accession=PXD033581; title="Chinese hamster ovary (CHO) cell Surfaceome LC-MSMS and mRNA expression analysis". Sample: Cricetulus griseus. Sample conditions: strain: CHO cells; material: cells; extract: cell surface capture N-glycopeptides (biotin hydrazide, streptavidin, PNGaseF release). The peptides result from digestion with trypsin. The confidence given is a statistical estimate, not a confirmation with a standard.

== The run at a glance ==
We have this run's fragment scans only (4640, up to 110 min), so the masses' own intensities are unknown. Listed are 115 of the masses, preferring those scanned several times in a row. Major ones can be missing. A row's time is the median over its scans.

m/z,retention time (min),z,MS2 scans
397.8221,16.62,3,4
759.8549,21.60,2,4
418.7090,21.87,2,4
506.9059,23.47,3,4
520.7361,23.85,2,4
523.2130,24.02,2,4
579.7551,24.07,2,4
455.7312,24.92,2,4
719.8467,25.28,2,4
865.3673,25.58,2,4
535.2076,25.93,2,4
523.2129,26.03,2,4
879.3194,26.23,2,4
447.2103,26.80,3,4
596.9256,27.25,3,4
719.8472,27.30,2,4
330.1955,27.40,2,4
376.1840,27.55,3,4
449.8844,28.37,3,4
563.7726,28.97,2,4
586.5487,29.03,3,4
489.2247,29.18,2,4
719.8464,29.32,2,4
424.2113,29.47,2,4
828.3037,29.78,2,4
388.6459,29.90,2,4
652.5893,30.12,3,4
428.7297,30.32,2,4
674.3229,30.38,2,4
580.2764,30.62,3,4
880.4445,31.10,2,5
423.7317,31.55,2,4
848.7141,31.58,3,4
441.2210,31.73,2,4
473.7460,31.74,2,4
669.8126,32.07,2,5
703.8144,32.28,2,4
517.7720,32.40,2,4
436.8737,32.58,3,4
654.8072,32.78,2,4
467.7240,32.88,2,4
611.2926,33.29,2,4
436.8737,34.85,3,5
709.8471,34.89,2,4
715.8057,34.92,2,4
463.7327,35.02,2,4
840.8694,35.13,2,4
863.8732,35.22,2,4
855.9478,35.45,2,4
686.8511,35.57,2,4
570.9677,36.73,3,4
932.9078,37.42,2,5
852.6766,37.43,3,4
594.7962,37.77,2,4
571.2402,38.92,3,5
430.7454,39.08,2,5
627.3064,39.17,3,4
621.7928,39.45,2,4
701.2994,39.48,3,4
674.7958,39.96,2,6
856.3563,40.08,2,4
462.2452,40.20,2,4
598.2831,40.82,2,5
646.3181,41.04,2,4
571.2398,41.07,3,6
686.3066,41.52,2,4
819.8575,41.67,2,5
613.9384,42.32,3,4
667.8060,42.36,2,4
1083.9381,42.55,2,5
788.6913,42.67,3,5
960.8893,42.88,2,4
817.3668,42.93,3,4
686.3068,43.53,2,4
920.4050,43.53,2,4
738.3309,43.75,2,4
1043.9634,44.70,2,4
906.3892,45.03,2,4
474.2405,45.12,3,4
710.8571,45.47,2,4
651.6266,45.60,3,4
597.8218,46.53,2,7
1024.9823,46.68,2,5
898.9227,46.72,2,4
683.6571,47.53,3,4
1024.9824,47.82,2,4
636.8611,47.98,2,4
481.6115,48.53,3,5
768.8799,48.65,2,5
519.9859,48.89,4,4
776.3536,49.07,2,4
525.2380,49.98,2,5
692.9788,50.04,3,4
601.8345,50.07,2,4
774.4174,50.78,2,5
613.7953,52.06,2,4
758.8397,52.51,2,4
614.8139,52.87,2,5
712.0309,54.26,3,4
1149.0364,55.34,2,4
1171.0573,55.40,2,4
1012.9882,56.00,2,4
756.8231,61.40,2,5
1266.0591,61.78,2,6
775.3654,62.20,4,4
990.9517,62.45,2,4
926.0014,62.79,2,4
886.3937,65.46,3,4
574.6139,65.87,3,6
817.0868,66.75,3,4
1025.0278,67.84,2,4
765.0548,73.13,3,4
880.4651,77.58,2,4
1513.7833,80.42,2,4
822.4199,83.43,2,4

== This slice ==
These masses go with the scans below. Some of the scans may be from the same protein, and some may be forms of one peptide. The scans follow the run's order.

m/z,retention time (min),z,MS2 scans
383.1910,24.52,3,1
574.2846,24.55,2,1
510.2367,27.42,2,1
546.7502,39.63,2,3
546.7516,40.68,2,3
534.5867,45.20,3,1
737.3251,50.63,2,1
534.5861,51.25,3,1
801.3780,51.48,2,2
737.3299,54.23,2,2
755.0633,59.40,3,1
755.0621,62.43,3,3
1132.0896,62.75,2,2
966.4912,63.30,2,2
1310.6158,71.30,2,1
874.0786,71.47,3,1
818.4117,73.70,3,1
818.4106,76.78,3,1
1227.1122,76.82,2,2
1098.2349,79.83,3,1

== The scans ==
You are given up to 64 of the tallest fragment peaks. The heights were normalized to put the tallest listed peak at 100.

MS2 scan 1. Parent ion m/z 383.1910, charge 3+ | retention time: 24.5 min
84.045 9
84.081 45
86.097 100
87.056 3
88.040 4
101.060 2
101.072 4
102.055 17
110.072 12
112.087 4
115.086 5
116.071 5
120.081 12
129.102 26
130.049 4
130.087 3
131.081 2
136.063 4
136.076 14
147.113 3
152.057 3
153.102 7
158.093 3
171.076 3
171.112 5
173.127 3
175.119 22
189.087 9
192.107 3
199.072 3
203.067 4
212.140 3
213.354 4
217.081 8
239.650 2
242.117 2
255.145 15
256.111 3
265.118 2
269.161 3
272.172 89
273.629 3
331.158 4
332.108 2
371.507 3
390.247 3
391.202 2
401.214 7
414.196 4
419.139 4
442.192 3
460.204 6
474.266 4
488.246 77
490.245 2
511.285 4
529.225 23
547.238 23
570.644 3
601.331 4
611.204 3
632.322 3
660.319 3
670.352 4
Top hit: KSN(+0.98)ESLSEPR
Reliability: firm, 98%
Not ruled out: none
From: Zinc transporter ZIP6 (Slc39a6, A0A8C2M8B5)
Fragment assignments: 175.119 [y(1)]; 272.172 [y(2)]; 401.214 [y(3)]; 488.246 [y(4)]; 601.331 [y(5)]; 331.158 [b(3)]; 460.204 [b(4)]; 547.238 [b(5)]; 660.319 [b(6)]; 158.093 [y(1)-NH3]; 255.145 [y(2)-NH3]; 192.107 [y(3)-H2O++]; 670.352 [y(6)-H2O]; 442.192 [b(4)-H2O]; 529.225 [b(5)-H2O]; 265.118 [b(5)-H2O++]; 632.322 [a(6)]; 189.087 [int(ES-CO)]; 199.072 [int(ES-H2O)]; 203.067 [int(SN(+0.98))]; 217.081 [int(ES)]; 332.108 [int(SN(+0.98)E)]; 419.139 [int(SN(+0.98)ES)]; 84.045 [imm(E-H2O)]; 84.081 [imm(K-NH3)]; 86.097 [imm(L/I)]; 102.055 [imm(E)]; 112.087 [imm(R-NH3)]

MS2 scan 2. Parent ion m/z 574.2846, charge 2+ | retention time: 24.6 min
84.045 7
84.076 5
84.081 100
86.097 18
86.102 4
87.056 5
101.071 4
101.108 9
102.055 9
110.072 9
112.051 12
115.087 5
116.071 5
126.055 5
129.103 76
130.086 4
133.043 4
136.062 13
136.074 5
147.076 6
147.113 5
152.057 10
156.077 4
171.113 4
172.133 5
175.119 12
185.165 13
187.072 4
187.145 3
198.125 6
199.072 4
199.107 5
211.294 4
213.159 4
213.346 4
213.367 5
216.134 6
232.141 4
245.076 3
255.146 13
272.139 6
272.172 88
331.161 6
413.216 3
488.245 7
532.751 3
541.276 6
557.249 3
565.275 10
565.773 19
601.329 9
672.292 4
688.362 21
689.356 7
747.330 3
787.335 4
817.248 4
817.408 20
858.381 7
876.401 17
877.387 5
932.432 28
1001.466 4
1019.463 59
The same neutral mass as scan 1, at another charge and at about the same time. The peaks in common include that scan's b(3), y(1), y(2), y(4) and y(5).
Top hit: KSN(+0.98)ESLSEPR
Reliability: firm, 99%
Not ruled out: none
From: Zinc transporter ZIP6 (Slc39a6, A0A8C2M8B5)
Fragment assignments: 175.119 [y(1)]; 272.172 [y(2)]; 488.245 [y(4)]; 601.329 [y(5)]; 688.362 [y(6)]; 817.408 [y(7)]; 932.432 [y(8)]; 1019.463 [y(9)]; 216.134 [b(2)]; 331.161 [b(3)]; 876.401 [b(8)]; 255.146 [y(2)-NH3]; 198.125 [b(2)-H2O]; 199.107 [b(2)-NH3]; 858.381 [b(8)-H2O]; 101.108 [a(1)]; 565.275 [parent-H2O++]; 565.773 [parent-NH3++]; 245.076 [int(N(+0.98)E)]; 84.045 [imm(E-H2O)]; 84.081 [imm(K-NH3)]; 86.097 [imm(L/I)]; 102.055 [imm(E)]

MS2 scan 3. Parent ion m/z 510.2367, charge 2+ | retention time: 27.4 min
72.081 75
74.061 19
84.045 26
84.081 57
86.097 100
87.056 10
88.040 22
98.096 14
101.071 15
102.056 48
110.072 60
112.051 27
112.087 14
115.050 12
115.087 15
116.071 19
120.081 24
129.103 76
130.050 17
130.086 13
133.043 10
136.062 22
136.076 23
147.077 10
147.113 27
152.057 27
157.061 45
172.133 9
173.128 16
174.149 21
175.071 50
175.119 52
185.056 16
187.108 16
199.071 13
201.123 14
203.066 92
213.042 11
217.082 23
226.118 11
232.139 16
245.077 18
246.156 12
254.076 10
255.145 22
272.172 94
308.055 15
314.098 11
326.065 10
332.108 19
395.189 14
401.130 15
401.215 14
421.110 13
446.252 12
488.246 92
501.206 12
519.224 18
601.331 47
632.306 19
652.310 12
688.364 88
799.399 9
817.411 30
Against scan 1, the neutral mass is about 128.09 Da lighter. The peaks in common include that scan's y(1), y(2), y(3), y(4) and y(5). Moved by the same mass: that scan's b(3) to 203.066 (b(2) here), b(4) to 332.108 (b(3) here).
Top hit: SN(+0.98)ESLSEPR
Reliability: firm, 98%
Not ruled out: none
From: Zinc transporter ZIP6 (Slc39a6, A0A8C2M8B5)
Fragment assignments: 175.119 [y(1)]; 272.172 [y(2)]; 401.215 [y(3)]; 488.246 [y(4)]; 601.331 [y(5)]; 688.364 [y(6)]; 817.411 [y(7)]; 203.066 [b(2)]; 332.108 [b(3)]; 255.145 [y(2)-NH3]; 799.399 [y(7)-H2O]; 185.056 [b(2)-H2O]; 314.098 [b(3)-H2O]; 401.130 [b(4)-H2O]; 175.071 [a(2)]; 173.128 [int(SL-CO)]; 199.071 [int(ES-H2O)]; 201.123 [int(SL)]; 217.082 [int(ES)]; 245.077 [int(N(+0.98)E)]; 84.045 [imm(E-H2O)]; 86.097 [imm(L/I)]; 102.056 [imm(E)]; 112.087 [imm(R-NH3)]

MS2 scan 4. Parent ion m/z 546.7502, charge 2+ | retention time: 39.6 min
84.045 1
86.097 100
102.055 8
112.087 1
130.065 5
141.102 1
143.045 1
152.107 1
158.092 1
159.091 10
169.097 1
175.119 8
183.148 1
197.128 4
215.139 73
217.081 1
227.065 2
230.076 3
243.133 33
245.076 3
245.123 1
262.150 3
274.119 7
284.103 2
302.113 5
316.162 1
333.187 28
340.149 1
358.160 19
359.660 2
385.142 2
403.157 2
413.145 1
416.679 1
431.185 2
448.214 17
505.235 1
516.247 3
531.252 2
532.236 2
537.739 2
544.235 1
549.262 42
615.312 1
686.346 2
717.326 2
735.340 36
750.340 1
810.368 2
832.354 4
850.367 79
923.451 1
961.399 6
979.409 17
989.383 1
Top hit: LEN(+0.98)WTDASR
Reliability: firm, 99%
Not ruled out: none
From: Prostaglandin F2 receptor negative regulator (Ptgfrn, A0A9J7J584)
Fragment assignments: 175.119 [y(1)]; 262.150 [y(2)]; 333.187 [y(3)]; 448.214 [y(4)]; 549.262 [y(5)]; 735.340 [y(6)]; 850.367 [y(7)]; 979.409 [y(8)]; 243.133 [b(2)]; 358.160 [b(3)]; 544.235 [b(4)]; 158.092 [y(1)-NH3]; 245.123 [y(2)-NH3]; 316.162 [y(3)-NH3]; 431.185 [y(4)-NH3]; 531.252 [y(5)-H2O]; 532.236 [y(5)-NH3]; 717.326 [y(6)-H2O]; 359.660 [y(6)-NH3++]; 832.354 [y(7)-H2O]; 416.679 [y(7)-H2O++]; 961.399 [y(8)-H2O]; 340.149 [b(3)-H2O]; 215.139 [a(2)]; 516.247 [a(4)]; 217.081 [int(TD)]; 227.065 [int(EN(+0.98)-H2O)]; 245.076 [int(EN(+0.98))]; 274.119 [int(N(+0.98)W-CO)]; 302.113 [int(N(+0.98)W)]; 403.157 [int(N(+0.98)WT)]; 84.045 [imm(E-H2O)]; 86.097 [imm(L/I)]; 102.055 [imm(E)]; 112.087 [imm(R-NH3)]; 159.091 [imm(W)]

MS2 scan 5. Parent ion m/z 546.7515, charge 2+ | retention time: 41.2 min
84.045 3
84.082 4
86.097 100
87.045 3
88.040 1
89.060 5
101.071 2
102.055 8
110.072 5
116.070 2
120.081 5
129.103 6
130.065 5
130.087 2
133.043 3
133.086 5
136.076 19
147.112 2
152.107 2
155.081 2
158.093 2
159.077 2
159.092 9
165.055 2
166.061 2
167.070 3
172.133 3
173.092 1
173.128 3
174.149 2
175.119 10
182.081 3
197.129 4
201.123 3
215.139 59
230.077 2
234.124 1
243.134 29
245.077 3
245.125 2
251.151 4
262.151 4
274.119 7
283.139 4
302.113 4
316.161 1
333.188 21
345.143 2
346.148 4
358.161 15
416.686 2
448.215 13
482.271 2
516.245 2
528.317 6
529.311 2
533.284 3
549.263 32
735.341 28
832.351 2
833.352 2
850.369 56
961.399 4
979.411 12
Same precursor as scan 4, but 2 min later. The peaks in common include scan 4's y(1), y(2), y(3), y(4), y(5), y(6), y(7) and y(8).
Top hit: LEN(+0.98)WTDASR
Reliability: firm, 99%
Not ruled out: none
From: Prostaglandin F2 receptor negative regulator (Ptgfrn, A0A9J7J584)
Fragment assignments: 175.119 [y(1)]; 262.151 [y(2)]; 333.188 [y(3)]; 448.215 [y(4)]; 549.263 [y(5)]; 735.341 [y(6)]; 850.369 [y(7)]; 979.411 [y(8)]; 243.134 [b(2)]; 358.161 [b(3)]; 158.093 [y(1)-NH3]; 245.125 [y(2)-NH3]; 316.161 [y(3)-NH3]; 832.351 [y(7)-H2O]; 416.686 [y(7)-H2O++]; 961.399 [y(8)-H2O]; 215.139 [a(2)]; 159.077 [int(AS)]; 245.077 [int(EN(+0.98))]; 274.119 [int(N(+0.98)W-CO)]; 302.113 [int(N(+0.98)W)]; 84.045 [imm(E-H2O)]; 86.097 [imm(L/I)]; 88.040 [imm(D)]; 102.055 [imm(E)]; 159.092 [imm(W)]; 833.352 [y(7)-H2O iso1]

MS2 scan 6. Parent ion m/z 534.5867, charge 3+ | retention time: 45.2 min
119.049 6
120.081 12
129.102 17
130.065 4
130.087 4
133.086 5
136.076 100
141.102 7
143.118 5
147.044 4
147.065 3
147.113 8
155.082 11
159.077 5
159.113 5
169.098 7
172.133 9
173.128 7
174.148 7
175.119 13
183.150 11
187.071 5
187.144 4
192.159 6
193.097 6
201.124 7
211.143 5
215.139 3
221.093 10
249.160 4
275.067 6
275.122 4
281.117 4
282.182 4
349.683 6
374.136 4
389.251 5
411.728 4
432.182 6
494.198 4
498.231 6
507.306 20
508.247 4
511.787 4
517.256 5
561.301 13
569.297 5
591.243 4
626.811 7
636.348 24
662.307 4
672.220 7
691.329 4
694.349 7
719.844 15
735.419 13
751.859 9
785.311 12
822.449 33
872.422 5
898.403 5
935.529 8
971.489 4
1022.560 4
Top hit: YGEN(+0.98)DSLSVEGFRK
Reliability: firm, 99%
Not ruled out: none
From: Zinc transporter ZIP6 (Slc39a6, A0A8C2M8B5)
Fragment assignments: 147.113 [y(1)]; 507.306 [y(4)]; 636.348 [y(5)]; 735.419 [y(6)]; 822.449 [y(7)]; 411.728 [y(7)++]; 935.529 [y(8)]; 1022.560 [y(9)]; 511.787 [y(9)++]; 569.297 [y(10)++]; 626.811 [y(11)++]; 691.329 [y(12)++]; 719.844 [y(13)++]; 221.093 [b(2)]; 129.102 [y(1)-H2O]; 130.087 [y(1)-NH3]; 193.097 [a(2)]; 159.077 [int(GE-CO)]; 173.128 [int(SL-CO)]; 187.071 [int(GE)]; 201.124 [int(SL)]; 120.081 [imm(F)]; 136.076 [imm(Y)]

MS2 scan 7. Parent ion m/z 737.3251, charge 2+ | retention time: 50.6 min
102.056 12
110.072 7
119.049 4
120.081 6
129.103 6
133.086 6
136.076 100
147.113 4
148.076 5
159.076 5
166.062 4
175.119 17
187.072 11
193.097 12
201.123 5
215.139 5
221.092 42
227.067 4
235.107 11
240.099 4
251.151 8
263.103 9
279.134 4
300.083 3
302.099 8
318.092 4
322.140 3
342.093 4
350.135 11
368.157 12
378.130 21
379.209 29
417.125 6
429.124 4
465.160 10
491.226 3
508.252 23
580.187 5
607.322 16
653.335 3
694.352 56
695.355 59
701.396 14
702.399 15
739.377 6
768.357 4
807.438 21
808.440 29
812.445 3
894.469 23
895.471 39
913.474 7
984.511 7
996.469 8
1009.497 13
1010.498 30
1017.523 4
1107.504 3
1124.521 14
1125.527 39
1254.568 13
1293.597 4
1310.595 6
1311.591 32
Compared with scan 6, the neutral mass is about 128.10 Da lighter. Shared peaks include that scan's b(2). Moved by the same mass: scan 6's y(4) to 379.209 (y(3) here), y(5) to 508.252 (y(4) here), y(6) to 607.322 (y(5) here), y(7) to 694.352 (y(6) here), y(8) to 807.438 (y(7) here).
Top hit: YGEN(+0.98)DSLSVEGFR
Reliability: firm, 99%
Not ruled out: none
From: Zinc transporter ZIP6 (Slc39a6, A0A8C2M8B5)
Fragment assignments: 175.119 [y(1)]; 379.209 [y(3)]; 508.252 [y(4)]; 607.322 [y(5)]; 694.352 [y(6)]; 807.438 [y(7)]; 894.469 [y(8)]; 1009.497 [y(9)]; 1124.521 [y(10)]; 1310.595 [y(12)]; 221.092 [b(2)]; 350.135 [b(3)]; 465.160 [b(4)]; 580.187 [b(5)]; 491.226 [y(4)-NH3]; 1107.504 [y(10)-NH3]; 193.097 [a(2)]; 322.140 [a(3)]; 159.076 [int(GE-CO)]; 187.072 [int(GE)]; 201.123 [int(SL)]; 300.083 [int(N(+0.98)DS-H2O)]; 302.099 [int(GEN(+0.98))]; 318.092 [int(N(+0.98)DS)]; 417.125 [int(GEN(+0.98)D)]; 102.056 [imm(E)]; 120.081 [imm(F)]; 136.076 [imm(Y)]

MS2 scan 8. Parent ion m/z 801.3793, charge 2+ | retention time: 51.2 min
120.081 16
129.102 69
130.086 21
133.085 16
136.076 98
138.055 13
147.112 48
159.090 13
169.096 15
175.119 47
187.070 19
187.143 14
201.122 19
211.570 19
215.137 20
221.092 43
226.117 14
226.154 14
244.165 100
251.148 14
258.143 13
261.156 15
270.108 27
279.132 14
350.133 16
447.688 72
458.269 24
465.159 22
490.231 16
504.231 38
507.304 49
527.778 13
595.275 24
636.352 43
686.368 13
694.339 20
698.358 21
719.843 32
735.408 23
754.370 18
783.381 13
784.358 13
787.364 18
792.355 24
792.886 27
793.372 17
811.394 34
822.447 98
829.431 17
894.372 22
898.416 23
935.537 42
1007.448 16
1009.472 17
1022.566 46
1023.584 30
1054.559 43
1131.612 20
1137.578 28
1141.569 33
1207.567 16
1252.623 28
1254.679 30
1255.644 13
The same neutral mass as scan 6, in a different charge state, but 6 min later. Shared peaks include that scan's y(1), y(4), y(5), y(6), y(7), y(8), y(9) and y(13)++.
Top hit: YGEN(+0.98)DSLSVEGFRK
Reliability: firm, 99%
Not ruled out: none
From: Zinc transporter ZIP6 (Slc39a6, A0A8C2M8B5)
Fragment assignments: 147.112 [y(1)]; 507.304 [y(4)]; 636.352 [y(5)]; 735.408 [y(6)]; 822.447 [y(7)]; 935.537 [y(8)]; 1022.566 [y(9)]; 1137.578 [y(10)]; 1252.623 [y(11)]; 719.843 [y(13)++]; 221.092 [b(2)]; 350.133 [b(3)]; 465.159 [b(4)]; 129.102 [y(1)-H2O]; 130.086 [y(1)-NH3]; 792.355 [parent-H2O++]; 120.081 [imm(F)]; 136.076 [imm(Y)]

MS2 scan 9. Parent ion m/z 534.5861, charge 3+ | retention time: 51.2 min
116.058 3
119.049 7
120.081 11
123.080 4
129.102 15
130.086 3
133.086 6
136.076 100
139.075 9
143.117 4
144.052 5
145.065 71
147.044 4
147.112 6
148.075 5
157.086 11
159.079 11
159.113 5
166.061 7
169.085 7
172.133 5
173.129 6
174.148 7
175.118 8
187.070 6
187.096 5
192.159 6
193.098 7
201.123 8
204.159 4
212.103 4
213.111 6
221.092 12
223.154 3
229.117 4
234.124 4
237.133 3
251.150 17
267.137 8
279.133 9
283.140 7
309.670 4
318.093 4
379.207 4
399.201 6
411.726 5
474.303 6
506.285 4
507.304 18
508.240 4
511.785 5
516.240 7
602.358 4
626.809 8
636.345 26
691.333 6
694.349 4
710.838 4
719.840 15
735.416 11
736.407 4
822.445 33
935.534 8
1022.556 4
Same precursor as scan 6, but 6 min later. Recurring here: scan 6's y(7), y(7)++, y(8), y(9), y(9)++, y(11)++, y(12)++ and y(13)++.
Top hit: YGEN(+0.98)DSLSVEGFRK
Reliability: good, 95%
Not ruled out: none
From: Zinc transporter ZIP6 (Slc39a6, A0A8C2M8B5)
Fragment assignments: 147.112 [y(1)]; 507.304 [y(4)]; 636.345 [y(5)]; 735.416 [y(6)]; 822.445 [y(7)]; 411.726 [y(7)++]; 935.534 [y(8)]; 1022.556 [y(9)]; 511.785 [y(9)++]; 626.809 [y(11)++]; 691.333 [y(12)++]; 719.840 [y(13)++]; 221.092 [b(2)]; 129.102 [y(1)-H2O]; 130.086 [y(1)-NH3]; 309.670 [y(5)-H2O++]; 710.838 [y(13)-H2O++]; 193.098 [a(2)]; 173.129 [int(SL-CO)]; 187.070 [int(GE)]; 201.123 [int(SL)]; 229.117 [int(VE)]; 318.093 [int(N(+0.98)DS)]; 120.081 [imm(F)]; 136.076 [imm(Y)]

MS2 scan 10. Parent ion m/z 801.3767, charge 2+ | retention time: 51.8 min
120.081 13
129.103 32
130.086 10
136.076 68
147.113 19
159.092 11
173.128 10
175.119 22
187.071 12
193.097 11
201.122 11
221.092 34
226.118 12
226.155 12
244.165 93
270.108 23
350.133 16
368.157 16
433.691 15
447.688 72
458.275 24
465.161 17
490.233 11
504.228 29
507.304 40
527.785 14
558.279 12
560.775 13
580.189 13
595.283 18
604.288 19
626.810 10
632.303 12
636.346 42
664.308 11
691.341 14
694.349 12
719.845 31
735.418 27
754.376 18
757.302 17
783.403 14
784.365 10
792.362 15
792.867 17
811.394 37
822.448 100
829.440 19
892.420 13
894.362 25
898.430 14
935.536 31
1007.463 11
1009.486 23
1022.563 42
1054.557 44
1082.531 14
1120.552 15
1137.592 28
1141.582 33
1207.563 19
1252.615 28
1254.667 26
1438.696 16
Same neutral mass as scan 6, at another charge, but 7 min later. Recurring here: that scan's y(5), y(6), y(7), y(8), y(9), y(11)++, y(12)++ and y(13)++.
Top hit: YGEN(+0.98)DSLSVEGFRK
Reliability: firm, 99%
Not ruled out: none
From: Zinc transporter ZIP6 (Slc39a6, A0A8C2M8B5)
Fragment assignments: 147.113 [y(1)]; 507.304 [y(4)]; 636.346 [y(5)]; 735.418 [y(6)]; 822.448 [y(7)]; 935.536 [y(8)]; 1022.563 [y(9)]; 1137.592 [y(10)]; 1252.615 [y(11)]; 626.810 [y(11)++]; 691.341 [y(12)++]; 1438.696 [y(13)]; 719.845 [y(13)++]; 221.092 [b(2)]; 350.133 [b(3)]; 465.161 [b(4)]; 580.189 [b(5)]; 129.103 [y(1)-H2O]; 130.086 [y(1)-NH3]; 1120.552 [y(10)-NH3]; 193.097 [a(2)]; 792.362 [parent-H2O++]; 792.867 [parent-NH3++]; 173.128 [int(SL-CO)]; 187.071 [int(GE)]; 201.122 [int(SL)]; 120.081 [imm(F)]; 136.076 [imm(Y)]

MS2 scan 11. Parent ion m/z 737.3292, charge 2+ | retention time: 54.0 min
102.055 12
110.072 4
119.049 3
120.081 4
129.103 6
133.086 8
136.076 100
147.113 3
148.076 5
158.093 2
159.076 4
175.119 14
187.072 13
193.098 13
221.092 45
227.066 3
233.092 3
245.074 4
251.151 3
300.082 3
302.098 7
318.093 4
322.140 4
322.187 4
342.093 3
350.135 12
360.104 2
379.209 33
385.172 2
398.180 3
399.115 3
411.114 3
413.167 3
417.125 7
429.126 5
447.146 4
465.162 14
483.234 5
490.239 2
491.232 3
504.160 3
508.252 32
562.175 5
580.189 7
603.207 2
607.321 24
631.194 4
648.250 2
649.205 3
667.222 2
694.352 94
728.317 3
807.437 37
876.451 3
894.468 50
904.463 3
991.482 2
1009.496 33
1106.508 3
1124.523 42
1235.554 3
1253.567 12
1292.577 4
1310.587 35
Same precursor as scan 7, but 3 min later. Shared peaks include that scan's y(4), y(5), y(6), y(7), y(8), y(9), y(10) and y(12).
Top hit: YGEN(+0.98)DSLSVEGFR
Reliability: firm, 99%
Not ruled out: none
From: Zinc transporter ZIP6 (Slc39a6, A0A8C2M8B5)
Fragment assignments: 175.119 [y(1)]; 322.187 [y(2)]; 379.209 [y(3)]; 508.252 [y(4)]; 607.321 [y(5)]; 694.352 [y(6)]; 807.437 [y(7)]; 894.468 [y(8)]; 1009.496 [y(9)]; 1124.523 [y(10)]; 1253.567 [y(11)]; 1310.587 [y(12)]; 221.092 [b(2)]; 350.135 [b(3)]; 465.162 [b(4)]; 580.189 [b(5)]; 667.222 [b(6)]; 158.093 [y(1)-NH3]; 490.239 [y(4)-H2O]; 876.451 [y(8)-H2O]; 991.482 [y(9)-H2O]; 1106.508 [y(10)-H2O]; 1235.554 [y(11)-H2O]; 1292.577 [y(12)-H2O]; 562.175 [b(5)-H2O]; 649.205 [b(6)-H2O]; 193.098 [a(2)]; 322.140 [a(3)]; 728.317 [parent-H2O++]; 159.076 [int(GE-CO)]; 187.072 [int(GE)]; 300.082 [int(N(+0.98)DS-H2O)]; 302.098 [int(GEN(+0.98))]; 318.093 [int(N(+0.98)DS)]; 342.093 [int(EN(+0.98)D-H2O)]; 360.104 [int(EN(+0.98)D)]; 417.125 [int(GEN(+0.98)D)]; 102.055 [imm(E)]; 120.081 [imm(F)]; 136.076 [imm(Y)]

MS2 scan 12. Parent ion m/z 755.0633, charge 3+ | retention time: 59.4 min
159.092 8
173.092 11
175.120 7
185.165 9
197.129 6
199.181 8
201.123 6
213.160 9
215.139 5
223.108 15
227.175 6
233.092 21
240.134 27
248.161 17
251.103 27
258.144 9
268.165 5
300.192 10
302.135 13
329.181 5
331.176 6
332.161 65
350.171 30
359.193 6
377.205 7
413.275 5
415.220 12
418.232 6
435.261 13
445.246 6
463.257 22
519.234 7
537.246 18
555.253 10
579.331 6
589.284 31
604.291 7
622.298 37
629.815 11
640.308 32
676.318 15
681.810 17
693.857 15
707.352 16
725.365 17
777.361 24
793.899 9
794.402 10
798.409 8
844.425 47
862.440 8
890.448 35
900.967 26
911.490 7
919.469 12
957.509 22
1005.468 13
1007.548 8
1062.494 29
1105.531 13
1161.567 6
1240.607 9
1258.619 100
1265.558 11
Top hit: YSVLITAEKPVGDLTSPN(+0.98)ETK
Reliability: firm, 98%
Not ruled out: none
From: Prostaglandin F2 receptor negative regulator (Ptgfrn, A0A9J7J584)
Fragment assignments: 248.161 [y(2)]; 377.205 [y(3)]; 589.284 [y(5)]; 676.318 [y(6)]; 777.361 [y(7)]; 890.448 [y(8)]; 1005.468 [y(9)]; 1062.494 [y(10)]; 1161.567 [y(11)]; 1258.619 [y(12)]; 629.815 [y(12)++]; 693.857 [y(13)++]; 793.899 [y(15)++]; 844.425 [y(16)++]; 900.967 [y(17)++]; 957.509 [y(18)++]; 251.103 [b(2)]; 350.171 [b(3)]; 463.257 [b(4)]; 359.193 [y(3)-H2O]; 1240.607 [y(12)-H2O]; 233.092 [b(2)-H2O]; 332.161 [b(3)-H2O]; 445.246 [b(4)-H2O]; 223.108 [a(2)]; 435.261 [a(4)]; 173.092 [int(TA)]; 185.165 [int(VL-CO)]; 197.129 [int(PV)]; 199.181 [int(LI-CO)]; 213.160 [int(VL)]; 215.139 [int(IT)]; 227.175 [int(LI)]; 240.134 [int(EK-H2O)]; 258.144 [int(EK)]; 300.192 [int(SVL)]; 302.135 [int(TAE)]; 329.181 [int(AEK)]; 413.275 [int(SVLI)]; 415.220 [int(ITAE)]; 794.402 [y(15)++ iso1]

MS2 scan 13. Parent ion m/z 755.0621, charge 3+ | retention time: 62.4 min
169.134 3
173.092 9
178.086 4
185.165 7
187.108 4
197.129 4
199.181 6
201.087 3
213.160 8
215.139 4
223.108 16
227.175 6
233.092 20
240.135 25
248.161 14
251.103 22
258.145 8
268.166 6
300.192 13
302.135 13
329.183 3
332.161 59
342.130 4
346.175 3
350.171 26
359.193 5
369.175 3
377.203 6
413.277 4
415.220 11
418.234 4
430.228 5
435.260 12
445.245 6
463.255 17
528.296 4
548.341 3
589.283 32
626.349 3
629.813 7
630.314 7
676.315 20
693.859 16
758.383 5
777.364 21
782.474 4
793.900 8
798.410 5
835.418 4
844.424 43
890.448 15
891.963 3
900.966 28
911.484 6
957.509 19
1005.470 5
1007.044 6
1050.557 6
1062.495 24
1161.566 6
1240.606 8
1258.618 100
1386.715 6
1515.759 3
Same precursor as scan 12, but 3 min later. Recurring here: that scan's y(11), y(12), y(12)++, y(13)++, y(15)++, y(16)++, y(17)++ and y(18)++.
Top hit: YSVLITAEKPVGDLTSPN(+0.98)ETK
Reliability: firm, 98%
Not ruled out: none
From: Prostaglandin F2 receptor negative regulator (Ptgfrn, A0A9J7J584)
Fragment assignments: 248.161 [y(2)]; 377.203 [y(3)]; 589.283 [y(5)]; 676.315 [y(6)]; 777.364 [y(7)]; 890.448 [y(8)]; 1005.470 [y(9)]; 1062.495 [y(10)]; 1161.566 [y(11)]; 1258.618 [y(12)]; 629.813 [y(12)++]; 1386.715 [y(13)]; 693.859 [y(13)++]; 1515.759 [y(14)]; 758.383 [y(14)++]; 793.900 [y(15)++]; 844.424 [y(16)++]; 900.966 [y(17)++]; 957.509 [y(18)++]; 1007.044 [y(19)++]; 1050.557 [y(20)++]; 251.103 [b(2)]; 350.171 [b(3)]; 463.255 [b(4)]; 359.193 [y(3)-H2O]; 1240.606 [y(12)-H2O]; 835.418 [y(16)-H2O++]; 891.963 [y(17)-H2O++]; 233.092 [b(2)-H2O]; 332.161 [b(3)-H2O]; 445.245 [b(4)-H2O]; 223.108 [a(2)]; 435.260 [a(4)]; 169.134 [int(PV-CO)]; 173.092 [int(TA)]; 185.165 [int(VL-CO)]; 187.108 [int(SV)]; 197.129 [int(PV)]; 199.181 [int(LI-CO)]; 201.087 [int(AE)]; 213.160 [int(VL)]; 215.139 [int(IT)]; 227.175 [int(LI)]; 240.135 [int(EK-H2O)]; 258.145 [int(EK)]; 300.192 [int(SVL)]; 302.135 [int(TAE)]; 329.183 [int(AEK)]; 342.130 [int(PN(+0.98)E)]; 369.175 [int(PVGD)]; 413.277 [int(SVLI)]; 415.220 [int(ITAE)]; 430.228 [int(TAEK)]; 630.314 [y(12)++ iso1]

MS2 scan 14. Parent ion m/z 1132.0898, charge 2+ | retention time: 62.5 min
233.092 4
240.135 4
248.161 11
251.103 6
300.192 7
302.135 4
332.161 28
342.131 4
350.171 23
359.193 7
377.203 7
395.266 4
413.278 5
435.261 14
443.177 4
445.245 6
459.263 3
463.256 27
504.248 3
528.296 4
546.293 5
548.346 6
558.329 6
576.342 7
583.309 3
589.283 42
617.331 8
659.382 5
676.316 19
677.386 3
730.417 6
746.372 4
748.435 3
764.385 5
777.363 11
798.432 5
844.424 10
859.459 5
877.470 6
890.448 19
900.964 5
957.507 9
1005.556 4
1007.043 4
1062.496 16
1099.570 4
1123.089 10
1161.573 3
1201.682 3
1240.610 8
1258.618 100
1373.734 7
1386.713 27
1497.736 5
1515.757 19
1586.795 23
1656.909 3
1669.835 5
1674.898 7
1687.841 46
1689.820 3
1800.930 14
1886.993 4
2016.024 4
The same neutral mass as scan 13, at another charge and at about the same time. Shared peaks include scan 13's y(11), y(12), y(13), y(14), y(16)++, y(17)++, y(18)++ and y(19)++.
Top hit: YSVLITAEKPVGDLTSPN(+0.98)ETK
Reliability: firm, 98%
Not ruled out: none
From: Prostaglandin F2 receptor negative regulator (Ptgfrn, A0A9J7J584)
Fragment assignments: 248.161 [y(2)]; 377.203 [y(3)]; 589.283 [y(5)]; 676.316 [y(6)]; 777.363 [y(7)]; 890.448 [y(8)]; 1062.496 [y(10)]; 1161.573 [y(11)]; 1258.618 [y(12)]; 1386.713 [y(13)]; 1515.757 [y(14)]; 1586.795 [y(15)]; 1687.841 [y(16)]; 844.424 [y(16)++]; 1800.930 [y(17)]; 900.964 [y(17)++]; 957.507 [y(18)++]; 1007.043 [y(19)++]; 251.103 [b(2)]; 350.171 [b(3)]; 463.256 [b(4)]; 576.342 [b(5)]; 677.386 [b(6)]; 877.470 [b(8)]; 1005.556 [b(9)]; 1201.682 [b(11)]; 1373.734 [b(13)]; 1674.898 [b(16)]; 1886.993 [b(18)]; 2016.024 [b(19)]; 359.193 [y(3)-H2O]; 1240.610 [y(12)-H2O]; 1497.736 [y(14)-H2O]; 1669.835 [y(16)-H2O]; 233.092 [b(2)-H2O]; 332.161 [b(3)-H2O]; 445.245 [b(4)-H2O]; 558.329 [b(5)-H2O]; 659.382 [b(6)-H2O]; 730.417 [b(7)-H2O]; 859.459 [b(8)-H2O]; 435.261 [a(4)]; 548.346 [a(5)]; 1123.089 [parent-H2O++]; 300.192 [int(SVL)]; 302.135 [int(TAE)]; 342.131 [int(PN(+0.98)E)]; 413.278 [int(SVLI)]; 443.177 [int(PN(+0.98)ET)]; 583.309 [int(PVGDLT)]

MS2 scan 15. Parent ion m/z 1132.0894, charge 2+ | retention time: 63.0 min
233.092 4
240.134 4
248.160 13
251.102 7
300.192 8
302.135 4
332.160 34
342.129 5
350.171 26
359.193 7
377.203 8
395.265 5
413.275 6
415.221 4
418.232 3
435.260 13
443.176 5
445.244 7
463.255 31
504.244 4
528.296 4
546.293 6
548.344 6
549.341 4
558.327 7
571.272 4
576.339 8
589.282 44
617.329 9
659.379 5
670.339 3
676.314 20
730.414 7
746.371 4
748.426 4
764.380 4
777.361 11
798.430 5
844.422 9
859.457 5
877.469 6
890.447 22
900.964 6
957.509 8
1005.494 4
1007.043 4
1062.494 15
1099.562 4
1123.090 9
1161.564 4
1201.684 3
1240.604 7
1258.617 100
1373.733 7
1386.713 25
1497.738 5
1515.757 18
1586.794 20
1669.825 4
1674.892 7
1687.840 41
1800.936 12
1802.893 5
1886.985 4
Same neutral mass as scan 13, in a different charge state. Shared peaks include that scan's y(11), y(12), y(13), y(14), y(16)++, y(17)++, y(18)++ and y(19)++.
Top hit: YSVLITAEKPVGDLTSPN(+0.98)ETK
Reliability: firm, 99%
Not ruled out: none
From: Prostaglandin F2 receptor negative regulator (Ptgfrn, A0A9J7J584)
Fragment assignments: 248.160 [y(2)]; 377.203 [y(3)]; 589.282 [y(5)]; 676.314 [y(6)]; 777.361 [y(7)]; 890.447 [y(8)]; 1062.494 [y(10)]; 1161.564 [y(11)]; 1258.617 [y(12)]; 1386.713 [y(13)]; 1515.757 [y(14)]; 1586.794 [y(15)]; 1687.840 [y(16)]; 844.422 [y(16)++]; 1800.936 [y(17)]; 900.964 [y(17)++]; 957.509 [y(18)++]; 1007.043 [y(19)++]; 251.102 [b(2)]; 350.171 [b(3)]; 463.255 [b(4)]; 576.339 [b(5)]; 748.426 [b(7)]; 877.469 [b(8)]; 1201.684 [b(11)]; 1373.733 [b(13)]; 1674.892 [b(16)]; 1886.985 [b(18)]; 359.193 [y(3)-H2O]; 571.272 [y(5)-H2O]; 1240.604 [y(12)-H2O]; 1497.738 [y(14)-H2O]; 1669.825 [y(16)-H2O]; 233.092 [b(2)-H2O]; 332.160 [b(3)-H2O]; 445.244 [b(4)-H2O]; 558.327 [b(5)-H2O]; 659.379 [b(6)-H2O]; 730.414 [b(7)-H2O]; 859.457 [b(8)-H2O]; 435.260 [a(4)]; 548.344 [a(5)]; 1123.090 [parent-H2O++]; 300.192 [int(SVL)]; 302.135 [int(TAE)]; 342.129 [int(PN(+0.98)E)]; 413.275 [int(SVLI)]; 415.221 [int(ITAE)]; 443.176 [int(PN(+0.98)ET)]

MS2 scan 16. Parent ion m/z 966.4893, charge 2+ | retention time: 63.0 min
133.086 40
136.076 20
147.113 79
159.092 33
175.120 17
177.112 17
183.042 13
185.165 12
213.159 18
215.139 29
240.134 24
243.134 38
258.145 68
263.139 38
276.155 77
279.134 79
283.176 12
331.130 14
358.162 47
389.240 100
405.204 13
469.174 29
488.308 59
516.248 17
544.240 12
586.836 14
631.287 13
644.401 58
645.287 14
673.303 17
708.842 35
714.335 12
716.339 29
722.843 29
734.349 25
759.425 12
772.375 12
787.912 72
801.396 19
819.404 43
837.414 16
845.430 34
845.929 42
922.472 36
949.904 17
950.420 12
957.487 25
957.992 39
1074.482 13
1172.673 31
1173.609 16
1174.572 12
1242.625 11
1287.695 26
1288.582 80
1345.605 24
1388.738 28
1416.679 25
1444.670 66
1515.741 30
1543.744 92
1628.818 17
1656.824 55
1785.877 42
Against scan 5, the neutral mass is about 839.48 Da heavier. The peaks in common include that scan's b(2) and b(3). Moved by the same mass: scan 5's y(3) to 1172.673 (y(11) here), y(4) to 1287.695 (y(12) here), y(5) to 1388.738 (y(13) here).
Top hit: LEN(+0.98)WTDASRVDGVVLEK
Reliability: firm, 99%
Not ruled out: none
From: Prostaglandin F2 receptor negative regulator (Ptgfrn, A0A9J7J584)
Fragment assignments: 147.113 [y(1)]; 276.155 [y(2)]; 389.240 [y(3)]; 488.308 [y(4)]; 644.401 [y(6)]; 759.425 [y(7)]; 1172.673 [y(11)]; 586.836 [y(11)++]; 1287.695 [y(12)]; 1388.738 [y(13)]; 787.912 [y(14)++]; 845.430 [y(15)++]; 243.134 [b(2)]; 358.162 [b(3)]; 544.240 [b(4)]; 645.287 [b(5)]; 1074.482 [b(9)]; 1288.582 [b(11)]; 1345.605 [b(12)]; 673.303 [b(12)++]; 1444.670 [b(13)]; 722.843 [b(13)++]; 1543.744 [b(14)]; 772.375 [b(14)++]; 1656.824 [b(15)]; 1785.877 [b(16)]; 258.145 [y(2)-H2O]; 215.139 [a(2)]; 516.248 [a(4)]; 1416.679 [a(13)]; 1515.741 [a(14)]; 957.487 [parent-H2O++]; 185.165 [int(VL-CO)]; 213.159 [int(VL)]; 159.092 [imm(W)]; 845.929 [y(15)++ iso1]; 957.992 [parent-H2O++ iso1]

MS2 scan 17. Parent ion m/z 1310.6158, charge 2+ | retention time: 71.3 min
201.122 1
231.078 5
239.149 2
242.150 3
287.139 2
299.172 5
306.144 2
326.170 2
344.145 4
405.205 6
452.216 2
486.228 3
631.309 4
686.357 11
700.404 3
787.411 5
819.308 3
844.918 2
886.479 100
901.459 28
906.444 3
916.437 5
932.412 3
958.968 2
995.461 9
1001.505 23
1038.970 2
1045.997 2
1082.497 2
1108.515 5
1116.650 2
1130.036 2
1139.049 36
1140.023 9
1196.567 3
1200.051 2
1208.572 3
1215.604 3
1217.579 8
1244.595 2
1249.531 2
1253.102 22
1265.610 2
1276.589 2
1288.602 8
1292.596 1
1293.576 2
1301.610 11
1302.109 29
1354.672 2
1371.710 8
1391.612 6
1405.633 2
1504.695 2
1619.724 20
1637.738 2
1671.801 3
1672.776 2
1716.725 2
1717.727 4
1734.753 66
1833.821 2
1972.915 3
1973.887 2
Top hit: DLDLSC[+58.0055]NITTDRVDDVRPEVTW
Reliability: good, 90%
Not ruled out: none
From: Prostaglandin F2 receptor negative regulator (Ptgfrn, A0A9J7J584)
Fragment assignments: 306.144 [y(2)]; 631.309 [y(5)]; 787.411 [y(6)]; 886.479 [y(7)]; 1001.505 [y(8)]; 1215.604 [y(10)]; 1371.710 [y(11)]; 686.357 [y(11)++]; 844.918 [y(14)++]; 901.459 [y(15)++]; 1082.497 [y(18)++]; 1139.049 [y(19)++]; 1196.567 [y(20)++]; 1253.102 [y(21)++]; 344.145 [b(3)]; 932.412 [b(8)]; 1249.531 [b(11)]; 1405.633 [b(12)]; 1504.695 [b(13)]; 1619.724 [b(14)]; 1734.753 [b(15)]; 1833.821 [b(16)]; 995.461 [b(17)++]; 1108.515 [b(19)++]; 1208.572 [b(21)++]; 1354.672 [y(11)-NH3]; 1671.801 [y(14)-NH3]; 1130.036 [y(19)-H2O++]; 1244.595 [y(21)-NH3++]; 1716.725 [b(15)-H2O]; 1717.727 [b(15)-NH3]; 1972.915 [b(17)-NH3]; 1200.051 [b(21)-NH3++]; 201.122 [a(2)]; 1301.610 [parent-H2O++]; 1302.109 [parent-NH3++]; 326.170 [int(PEV)]; 486.228 [int(DRVD)]

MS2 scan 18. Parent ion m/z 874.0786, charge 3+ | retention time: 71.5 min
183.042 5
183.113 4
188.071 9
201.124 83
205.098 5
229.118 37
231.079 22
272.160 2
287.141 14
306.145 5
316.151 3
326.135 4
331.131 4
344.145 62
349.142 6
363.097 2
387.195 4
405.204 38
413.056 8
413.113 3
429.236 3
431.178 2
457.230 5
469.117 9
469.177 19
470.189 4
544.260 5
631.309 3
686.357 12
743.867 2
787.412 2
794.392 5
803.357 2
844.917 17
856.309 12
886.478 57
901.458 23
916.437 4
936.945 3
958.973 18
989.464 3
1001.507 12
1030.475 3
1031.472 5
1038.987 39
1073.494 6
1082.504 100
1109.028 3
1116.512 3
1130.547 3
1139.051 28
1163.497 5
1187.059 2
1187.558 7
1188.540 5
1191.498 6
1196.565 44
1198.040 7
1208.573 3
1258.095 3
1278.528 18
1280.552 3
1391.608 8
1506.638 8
The same neutral mass as scan 17, in a different charge state and at about the same time. Recurring here: scan 17's y(7), y(8), y(11)++, y(14)++, y(15)++, y(18)++, y(19)++ and y(20)++.
Top hit: DLDLSC[+58.0055]NITTDRVDDVRPEVTW
Reliability: good, 90%
Not ruled out: none
From: Prostaglandin F2 receptor negative regulator (Ptgfrn, A0A9J7J584)
Fragment assignments: 205.098 [y(1)]; 306.145 [y(2)]; 631.309 [y(5)]; 787.412 [y(6)]; 886.478 [y(7)]; 1001.507 [y(8)]; 686.357 [y(11)++]; 743.867 [y(12)++]; 794.392 [y(13)++]; 844.917 [y(14)++]; 901.458 [y(15)++]; 1038.987 [y(17)++]; 1082.504 [y(18)++]; 1139.051 [y(19)++]; 1196.565 [y(20)++]; 229.118 [b(2)]; 344.145 [b(3)]; 457.230 [b(4)]; 544.260 [b(5)]; 1208.573 [b(21)++]; 1030.475 [y(17)-NH3++]; 1073.494 [y(18)-H2O++]; 1187.558 [y(20)-H2O++]; 326.135 [b(3)-H2O]; 201.124 [a(2)]; 316.151 [a(3)]; 429.236 [a(4)]; 363.097 [int(SC[+58.0055]N)]

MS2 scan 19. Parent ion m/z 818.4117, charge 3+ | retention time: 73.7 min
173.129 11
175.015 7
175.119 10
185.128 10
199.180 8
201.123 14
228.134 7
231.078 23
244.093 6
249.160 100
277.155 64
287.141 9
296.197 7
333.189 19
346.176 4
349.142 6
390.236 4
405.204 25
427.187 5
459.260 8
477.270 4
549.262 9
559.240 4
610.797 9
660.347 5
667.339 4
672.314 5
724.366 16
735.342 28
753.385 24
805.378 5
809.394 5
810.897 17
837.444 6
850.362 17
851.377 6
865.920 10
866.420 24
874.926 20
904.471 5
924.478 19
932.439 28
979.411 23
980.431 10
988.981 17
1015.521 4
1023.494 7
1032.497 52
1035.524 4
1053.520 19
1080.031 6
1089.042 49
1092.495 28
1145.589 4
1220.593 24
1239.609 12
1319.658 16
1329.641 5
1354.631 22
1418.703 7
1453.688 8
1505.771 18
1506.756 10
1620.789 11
Compared with scan 5, this peptide measures about 1360.72 Da heavier. Recurring here: that scan's y(1), y(3), y(5), y(6), y(7) and y(8).
Top hit: YIISLDQDSVVKLEN(+0.98)WTDASR
Reliability: firm, 99%
Not ruled out: none
From: Prostaglandin F2 receptor negative regulator (Ptgfrn, A0A9J7J584)
Fragment assignments: 175.119 [y(1)]; 333.189 [y(3)]; 549.262 [y(5)]; 735.342 [y(6)]; 850.362 [y(7)]; 979.411 [y(8)]; 1092.495 [y(9)]; 1220.593 [y(10)]; 610.797 [y(10)++]; 1319.658 [y(11)]; 1505.771 [y(13)]; 753.385 [y(13)++]; 1620.789 [y(14)]; 810.897 [y(14)++]; 874.926 [y(15)++]; 932.439 [y(16)++]; 988.981 [y(17)++]; 1032.497 [y(18)++]; 1089.042 [y(19)++]; 1145.589 [y(20)++]; 277.155 [b(2)]; 390.236 [b(3)]; 477.270 [b(4)]; 865.920 [y(15)-H2O++]; 866.420 [y(15)-NH3++]; 1023.494 [y(18)-H2O++]; 1080.031 [y(19)-H2O++]; 459.260 [b(4)-H2O]; 249.160 [a(2)]; 173.129 [int(IS-CO)]; 201.123 [int(IS)]; 244.093 [int(DQ)]

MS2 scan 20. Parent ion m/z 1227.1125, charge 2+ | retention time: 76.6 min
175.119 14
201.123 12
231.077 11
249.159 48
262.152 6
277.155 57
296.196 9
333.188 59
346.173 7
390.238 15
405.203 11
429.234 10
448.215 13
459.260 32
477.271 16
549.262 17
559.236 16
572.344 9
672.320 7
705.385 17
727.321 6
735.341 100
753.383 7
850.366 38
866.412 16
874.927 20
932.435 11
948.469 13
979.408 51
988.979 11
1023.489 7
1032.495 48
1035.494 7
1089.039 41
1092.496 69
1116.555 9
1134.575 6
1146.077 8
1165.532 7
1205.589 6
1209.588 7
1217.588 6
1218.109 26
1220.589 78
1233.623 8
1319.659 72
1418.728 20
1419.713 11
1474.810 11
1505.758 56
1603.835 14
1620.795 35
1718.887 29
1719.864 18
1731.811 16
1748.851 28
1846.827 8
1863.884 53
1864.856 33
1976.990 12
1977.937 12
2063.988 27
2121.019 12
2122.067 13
Same neutral mass as scan 19, at another charge, but 3 min later. Shared peaks include scan 19's y(13), y(13)++, y(14), y(15)++, y(16)++, y(17)++, y(18)++ and y(19)++.
Top hit: YIISLDQDSVVKLEN(+0.98)WTDASR
Reliability: firm, 99%
Not ruled out: none
From: Prostaglandin F2 receptor negative regulator (Ptgfrn, A0A9J7J584)
Fragment assignments: 175.119 [y(1)]; 262.152 [y(2)]; 333.188 [y(3)]; 448.215 [y(4)]; 549.262 [y(5)]; 735.341 [y(6)]; 850.366 [y(7)]; 979.408 [y(8)]; 1092.496 [y(9)]; 1220.589 [y(10)]; 1319.659 [y(11)]; 1418.728 [y(12)]; 1505.758 [y(13)]; 753.383 [y(13)++]; 1620.795 [y(14)]; 1748.851 [y(15)]; 874.927 [y(15)++]; 1863.884 [y(16)]; 932.435 [y(16)++]; 988.979 [y(17)++]; 2063.988 [y(18)]; 1032.495 [y(18)++]; 1089.039 [y(19)++]; 277.155 [b(2)]; 390.238 [b(3)]; 477.271 [b(4)]; 705.385 [b(6)]; 948.469 [b(8)]; 1035.494 [b(9)]; 1134.575 [b(10)]; 1233.623 [b(11)]; 1474.810 [b(13)]; 1718.887 [b(15)]; 2121.019 [b(18)]; 1731.811 [y(15)-NH3]; 866.412 [y(15)-NH3++]; 1846.827 [y(16)-NH3]; 1023.489 [y(18)-H2O++]; 459.260 [b(4)-H2O]; 572.344 [b(5)-H2O]; 1116.555 [b(10)-H2O]; 249.159 [a(2)]; 1218.109 [parent-H2O++]; 201.123 [int(IS)]; 429.234 [int(ISLD)]

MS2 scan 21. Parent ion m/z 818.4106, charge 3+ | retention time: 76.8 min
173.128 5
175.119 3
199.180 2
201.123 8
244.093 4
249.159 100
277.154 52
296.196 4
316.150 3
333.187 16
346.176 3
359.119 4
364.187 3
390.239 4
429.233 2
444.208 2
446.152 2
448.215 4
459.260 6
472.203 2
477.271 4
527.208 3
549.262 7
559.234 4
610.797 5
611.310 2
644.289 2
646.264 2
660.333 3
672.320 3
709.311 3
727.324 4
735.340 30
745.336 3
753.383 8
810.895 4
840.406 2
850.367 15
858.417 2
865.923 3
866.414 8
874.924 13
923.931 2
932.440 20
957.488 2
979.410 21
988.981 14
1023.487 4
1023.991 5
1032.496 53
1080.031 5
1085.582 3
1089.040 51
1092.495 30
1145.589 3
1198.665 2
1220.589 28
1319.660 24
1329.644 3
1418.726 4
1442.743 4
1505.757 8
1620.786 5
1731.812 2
Same neutral mass as scan 20, at another charge and at about the same time. Shared peaks include that scan's y(13), y(13)++, y(14), y(15)++, y(16)++, y(17)++, y(18)++ and y(19)++.
Top hit: YIISLDQDSVVKLEN(+0.98)WTDASR
Reliability: firm, 99%
Not ruled out: none
From: Prostaglandin F2 receptor negative regulator (Ptgfrn, A0A9J7J584)
Fragment assignments: 175.119 [y(1)]; 333.187 [y(3)]; 448.215 [y(4)]; 549.262 [y(5)]; 735.340 [y(6)]; 850.367 [y(7)]; 979.410 [y(8)]; 1092.495 [y(9)]; 1220.589 [y(10)]; 610.797 [y(10)++]; 1319.660 [y(11)]; 660.333 [y(11)++]; 1418.726 [y(12)]; 1505.757 [y(13)]; 753.383 [y(13)++]; 1620.786 [y(14)]; 810.895 [y(14)++]; 874.924 [y(15)++]; 932.440 [y(16)++]; 988.981 [y(17)++]; 1032.496 [y(18)++]; 1089.040 [y(19)++]; 1145.589 [y(20)++]; 277.154 [b(2)]; 390.239 [b(3)]; 477.271 [b(4)]; 1731.812 [y(15)-NH3]; 865.923 [y(15)-H2O++]; 866.414 [y(15)-NH3++]; 923.931 [y(16)-NH3++]; 1023.487 [y(18)-H2O++]; 1023.991 [y(18)-NH3++]; 1080.031 [y(19)-H2O++]; 459.260 [b(4)-H2O]; 249.159 [a(2)]; 173.128 [int(IS-CO)]; 201.123 [int(IS)]; 244.093 [int(DQ)]; 316.150 [int(SLD)]; 359.119 [int(DQD)]; 429.233 [int(ISLD)]; 444.208 [int(SLDQ)]; 446.152 [int(DQDS)]; 472.203 [int(LDQD)]

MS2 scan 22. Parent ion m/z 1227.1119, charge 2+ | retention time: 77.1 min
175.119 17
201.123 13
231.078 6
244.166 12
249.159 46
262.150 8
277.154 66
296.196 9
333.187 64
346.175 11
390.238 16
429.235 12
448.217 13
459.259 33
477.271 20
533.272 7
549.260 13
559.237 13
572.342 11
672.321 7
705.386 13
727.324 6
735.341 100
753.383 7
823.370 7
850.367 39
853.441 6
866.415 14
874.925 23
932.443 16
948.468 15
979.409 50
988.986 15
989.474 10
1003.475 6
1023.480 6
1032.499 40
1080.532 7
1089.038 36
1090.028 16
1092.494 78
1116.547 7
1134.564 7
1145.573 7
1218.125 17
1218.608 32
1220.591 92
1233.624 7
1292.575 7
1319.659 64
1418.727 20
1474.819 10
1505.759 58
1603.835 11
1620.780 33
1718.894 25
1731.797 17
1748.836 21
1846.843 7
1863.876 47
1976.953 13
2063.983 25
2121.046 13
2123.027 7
The same neutral mass as scan 21, at another charge and at about the same time. The peaks in common include scan 21's y(13)++, y(14), y(15)++, y(16)++, y(17)++, y(18)++, y(19)++ and y(20)++.
Top hit: YIISLDQDSVVKLEN(+0.98)WTDASR
Reliability: firm, 99%
Not ruled out: none
From: Prostaglandin F2 receptor negative regulator (Ptgfrn, A0A9J7J584)
Fragment assignments: 175.119 [y(1)]; 262.150 [y(2)]; 333.187 [y(3)]; 448.217 [y(4)]; 549.260 [y(5)]; 735.341 [y(6)]; 850.367 [y(7)]; 979.409 [y(8)]; 1092.494 [y(9)]; 1220.591 [y(10)]; 1319.659 [y(11)]; 1418.727 [y(12)]; 1505.759 [y(13)]; 753.383 [y(13)++]; 1620.780 [y(14)]; 1748.836 [y(15)]; 874.925 [y(15)++]; 1863.876 [y(16)]; 932.443 [y(16)++]; 1976.953 [y(17)]; 988.986 [y(17)++]; 2063.983 [y(18)]; 1032.499 [y(18)++]; 1089.038 [y(19)++]; 1145.573 [y(20)++]; 277.154 [b(2)]; 390.238 [b(3)]; 477.271 [b(4)]; 705.386 [b(6)]; 948.468 [b(8)]; 1134.564 [b(10)]; 1233.624 [b(11)]; 1474.819 [b(13)]; 1718.894 [b(15)]; 2121.046 [b(18)]; 866.415 [y(15)-NH3++]; 1846.843 [y(16)-NH3]; 1080.532 [y(19)-NH3++]; 459.259 [b(4)-H2O]; 572.342 [b(5)-H2O]; 1116.547 [b(10)-H2O]; 249.159 [a(2)]; 1218.608 [parent-NH3++]; 201.123 [int(IS)]; 429.235 [int(ISLD)]

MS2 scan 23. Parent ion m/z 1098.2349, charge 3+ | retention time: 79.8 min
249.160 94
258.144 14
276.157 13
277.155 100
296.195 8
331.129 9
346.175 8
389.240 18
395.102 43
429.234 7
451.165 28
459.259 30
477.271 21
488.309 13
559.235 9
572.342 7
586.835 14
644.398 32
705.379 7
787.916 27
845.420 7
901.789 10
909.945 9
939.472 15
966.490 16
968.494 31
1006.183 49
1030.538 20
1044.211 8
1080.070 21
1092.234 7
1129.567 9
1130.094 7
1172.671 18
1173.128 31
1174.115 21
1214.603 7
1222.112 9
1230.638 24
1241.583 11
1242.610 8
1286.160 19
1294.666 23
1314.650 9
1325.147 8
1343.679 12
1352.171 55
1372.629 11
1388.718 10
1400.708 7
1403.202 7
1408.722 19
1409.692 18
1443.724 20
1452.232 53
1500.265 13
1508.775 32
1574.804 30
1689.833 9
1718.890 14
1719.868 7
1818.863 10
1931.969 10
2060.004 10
Against scan 19, the neutral mass is about 839.47 Da heavier. Shared peaks include scan 19's b(2) and b(4). Shifted by that mass: scan 19's y(3) to 1172.671 (y(11) here), y(5) to 1388.718 (y(13) here), y(6) to 1574.804 (y(14) here), y(7) to 1689.833 (y(15) here), y(8) to 1818.863 (y(16) here).
Top hit: YIISLDQDSVVKLEN(+0.98)WTDASRVDGVVLEK
Reliability: firm, 99%
Not ruled out: none
From: Prostaglandin F2 receptor negative regulator (Ptgfrn, A0A9J7J584)
Fragment assignments: 276.157 [y(2)]; 389.240 [y(3)]; 488.309 [y(4)]; 644.398 [y(6)]; 1172.671 [y(11)]; 586.835 [y(11)++]; 1388.718 [y(13)]; 1574.804 [y(14)]; 787.916 [y(14)++]; 1689.833 [y(15)]; 845.420 [y(15)++]; 1818.863 [y(16)]; 909.945 [y(16)++]; 1931.969 [y(17)]; 966.490 [y(17)++]; 1030.538 [y(18)++]; 1080.070 [y(19)++]; 1173.128 [y(21)++]; 1230.638 [y(22)++]; 1294.666 [y(23)++]; 1352.171 [y(24)++]; 1408.722 [y(25)++]; 1452.232 [y(26)++]; 968.494 [y(26)+++]; 1508.775 [y(27)++]; 1006.183 [y(27)+++]; 277.155 [b(2)]; 477.271 [b(4)]; 705.379 [b(6)]; 1718.890 [b(15)]; 1325.147 [b(23)++]; 1403.202 [b(25)++]; 258.144 [y(2)-H2O]; 1222.112 [y(22)-NH3++]; 1286.160 [y(23)-NH3++]; 1343.679 [y(24)-NH3++]; 459.259 [b(4)-H2O]; 572.342 [b(5)-H2O]; 1443.724 [b(26)-H2O++]; 1500.265 [b(27)-H2O++]; 249.160 [a(2)]; 1092.234 [parent-H2O+++]; 429.234 [int(ISLD)]

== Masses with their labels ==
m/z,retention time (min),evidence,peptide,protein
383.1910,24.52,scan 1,KSN(+0.98)ESLSEPR,Slc39a6
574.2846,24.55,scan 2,KSN(+0.98)ESLSEPR,Slc39a6
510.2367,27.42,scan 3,SN(+0.98)ESLSEPR,Slc39a6
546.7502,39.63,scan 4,LEN(+0.98)WTDASR,Ptgfrn
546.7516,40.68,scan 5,LEN(+0.98)WTDASR,Ptgfrn
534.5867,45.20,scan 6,YGEN(+0.98)DSLSVEGFRK,Slc39a6
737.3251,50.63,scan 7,YGEN(+0.98)DSLSVEGFR,Slc39a6
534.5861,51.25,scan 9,YGEN(+0.98)DSLSVEGFRK,Slc39a6
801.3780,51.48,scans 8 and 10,YGEN(+0.98)DSLSVEGFRK,Slc39a6
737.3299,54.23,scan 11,YGEN(+0.98)DSLSVEGFR,Slc39a6
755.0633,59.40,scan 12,YSVLITAEKPVGDLTSPN(+0.98)ETK,Ptgfrn
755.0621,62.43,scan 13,YSVLITAEKPVGDLTSPN(+0.98)ETK,Ptgfrn
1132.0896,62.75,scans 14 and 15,YSVLITAEKPVGDLTSPN(+0.98)ETK,Ptgfrn
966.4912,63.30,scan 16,LEN(+0.98)WTDASRVDGVVLEK,Ptgfrn
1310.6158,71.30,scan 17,DLDLSC[+58.0055]NITTDRVDDVRPEVTW,Ptgfrn
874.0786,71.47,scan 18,DLDLSC[+58.0055]NITTDRVDDVRPEVTW,Ptgfrn
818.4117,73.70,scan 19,YIISLDQDSVVKLEN(+0.98)WTDASR,Ptgfrn
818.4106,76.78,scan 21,YIISLDQDSVVKLEN(+0.98)WTDASR,Ptgfrn
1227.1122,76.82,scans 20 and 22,YIISLDQDSVVKLEN(+0.98)WTDASR,Ptgfrn
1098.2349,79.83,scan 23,YIISLDQDSVVKLEN(+0.98)WTDASRVDGVVLEK,Ptgfrn

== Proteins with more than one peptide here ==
- Scans 1, 2, 3, 6, 7, 8, 9, 10 and 11: 4 peptides of Zinc transporter ZIP6 (Slc39a6, A0A8C2M8B5). These scans cover residues 65-78 and 239-248 of its 756 residues.
- Scans 4, 5, 12, 13, 14, 15, 16, 17, 18, 19, 20, 21, 22 and 23: 6 peptides of Prostaglandin F2 receptor negative regulator (Ptgfrn, A0A9J7J584). These scans cover residues 449-470 and 739-788 of its 1035 residues.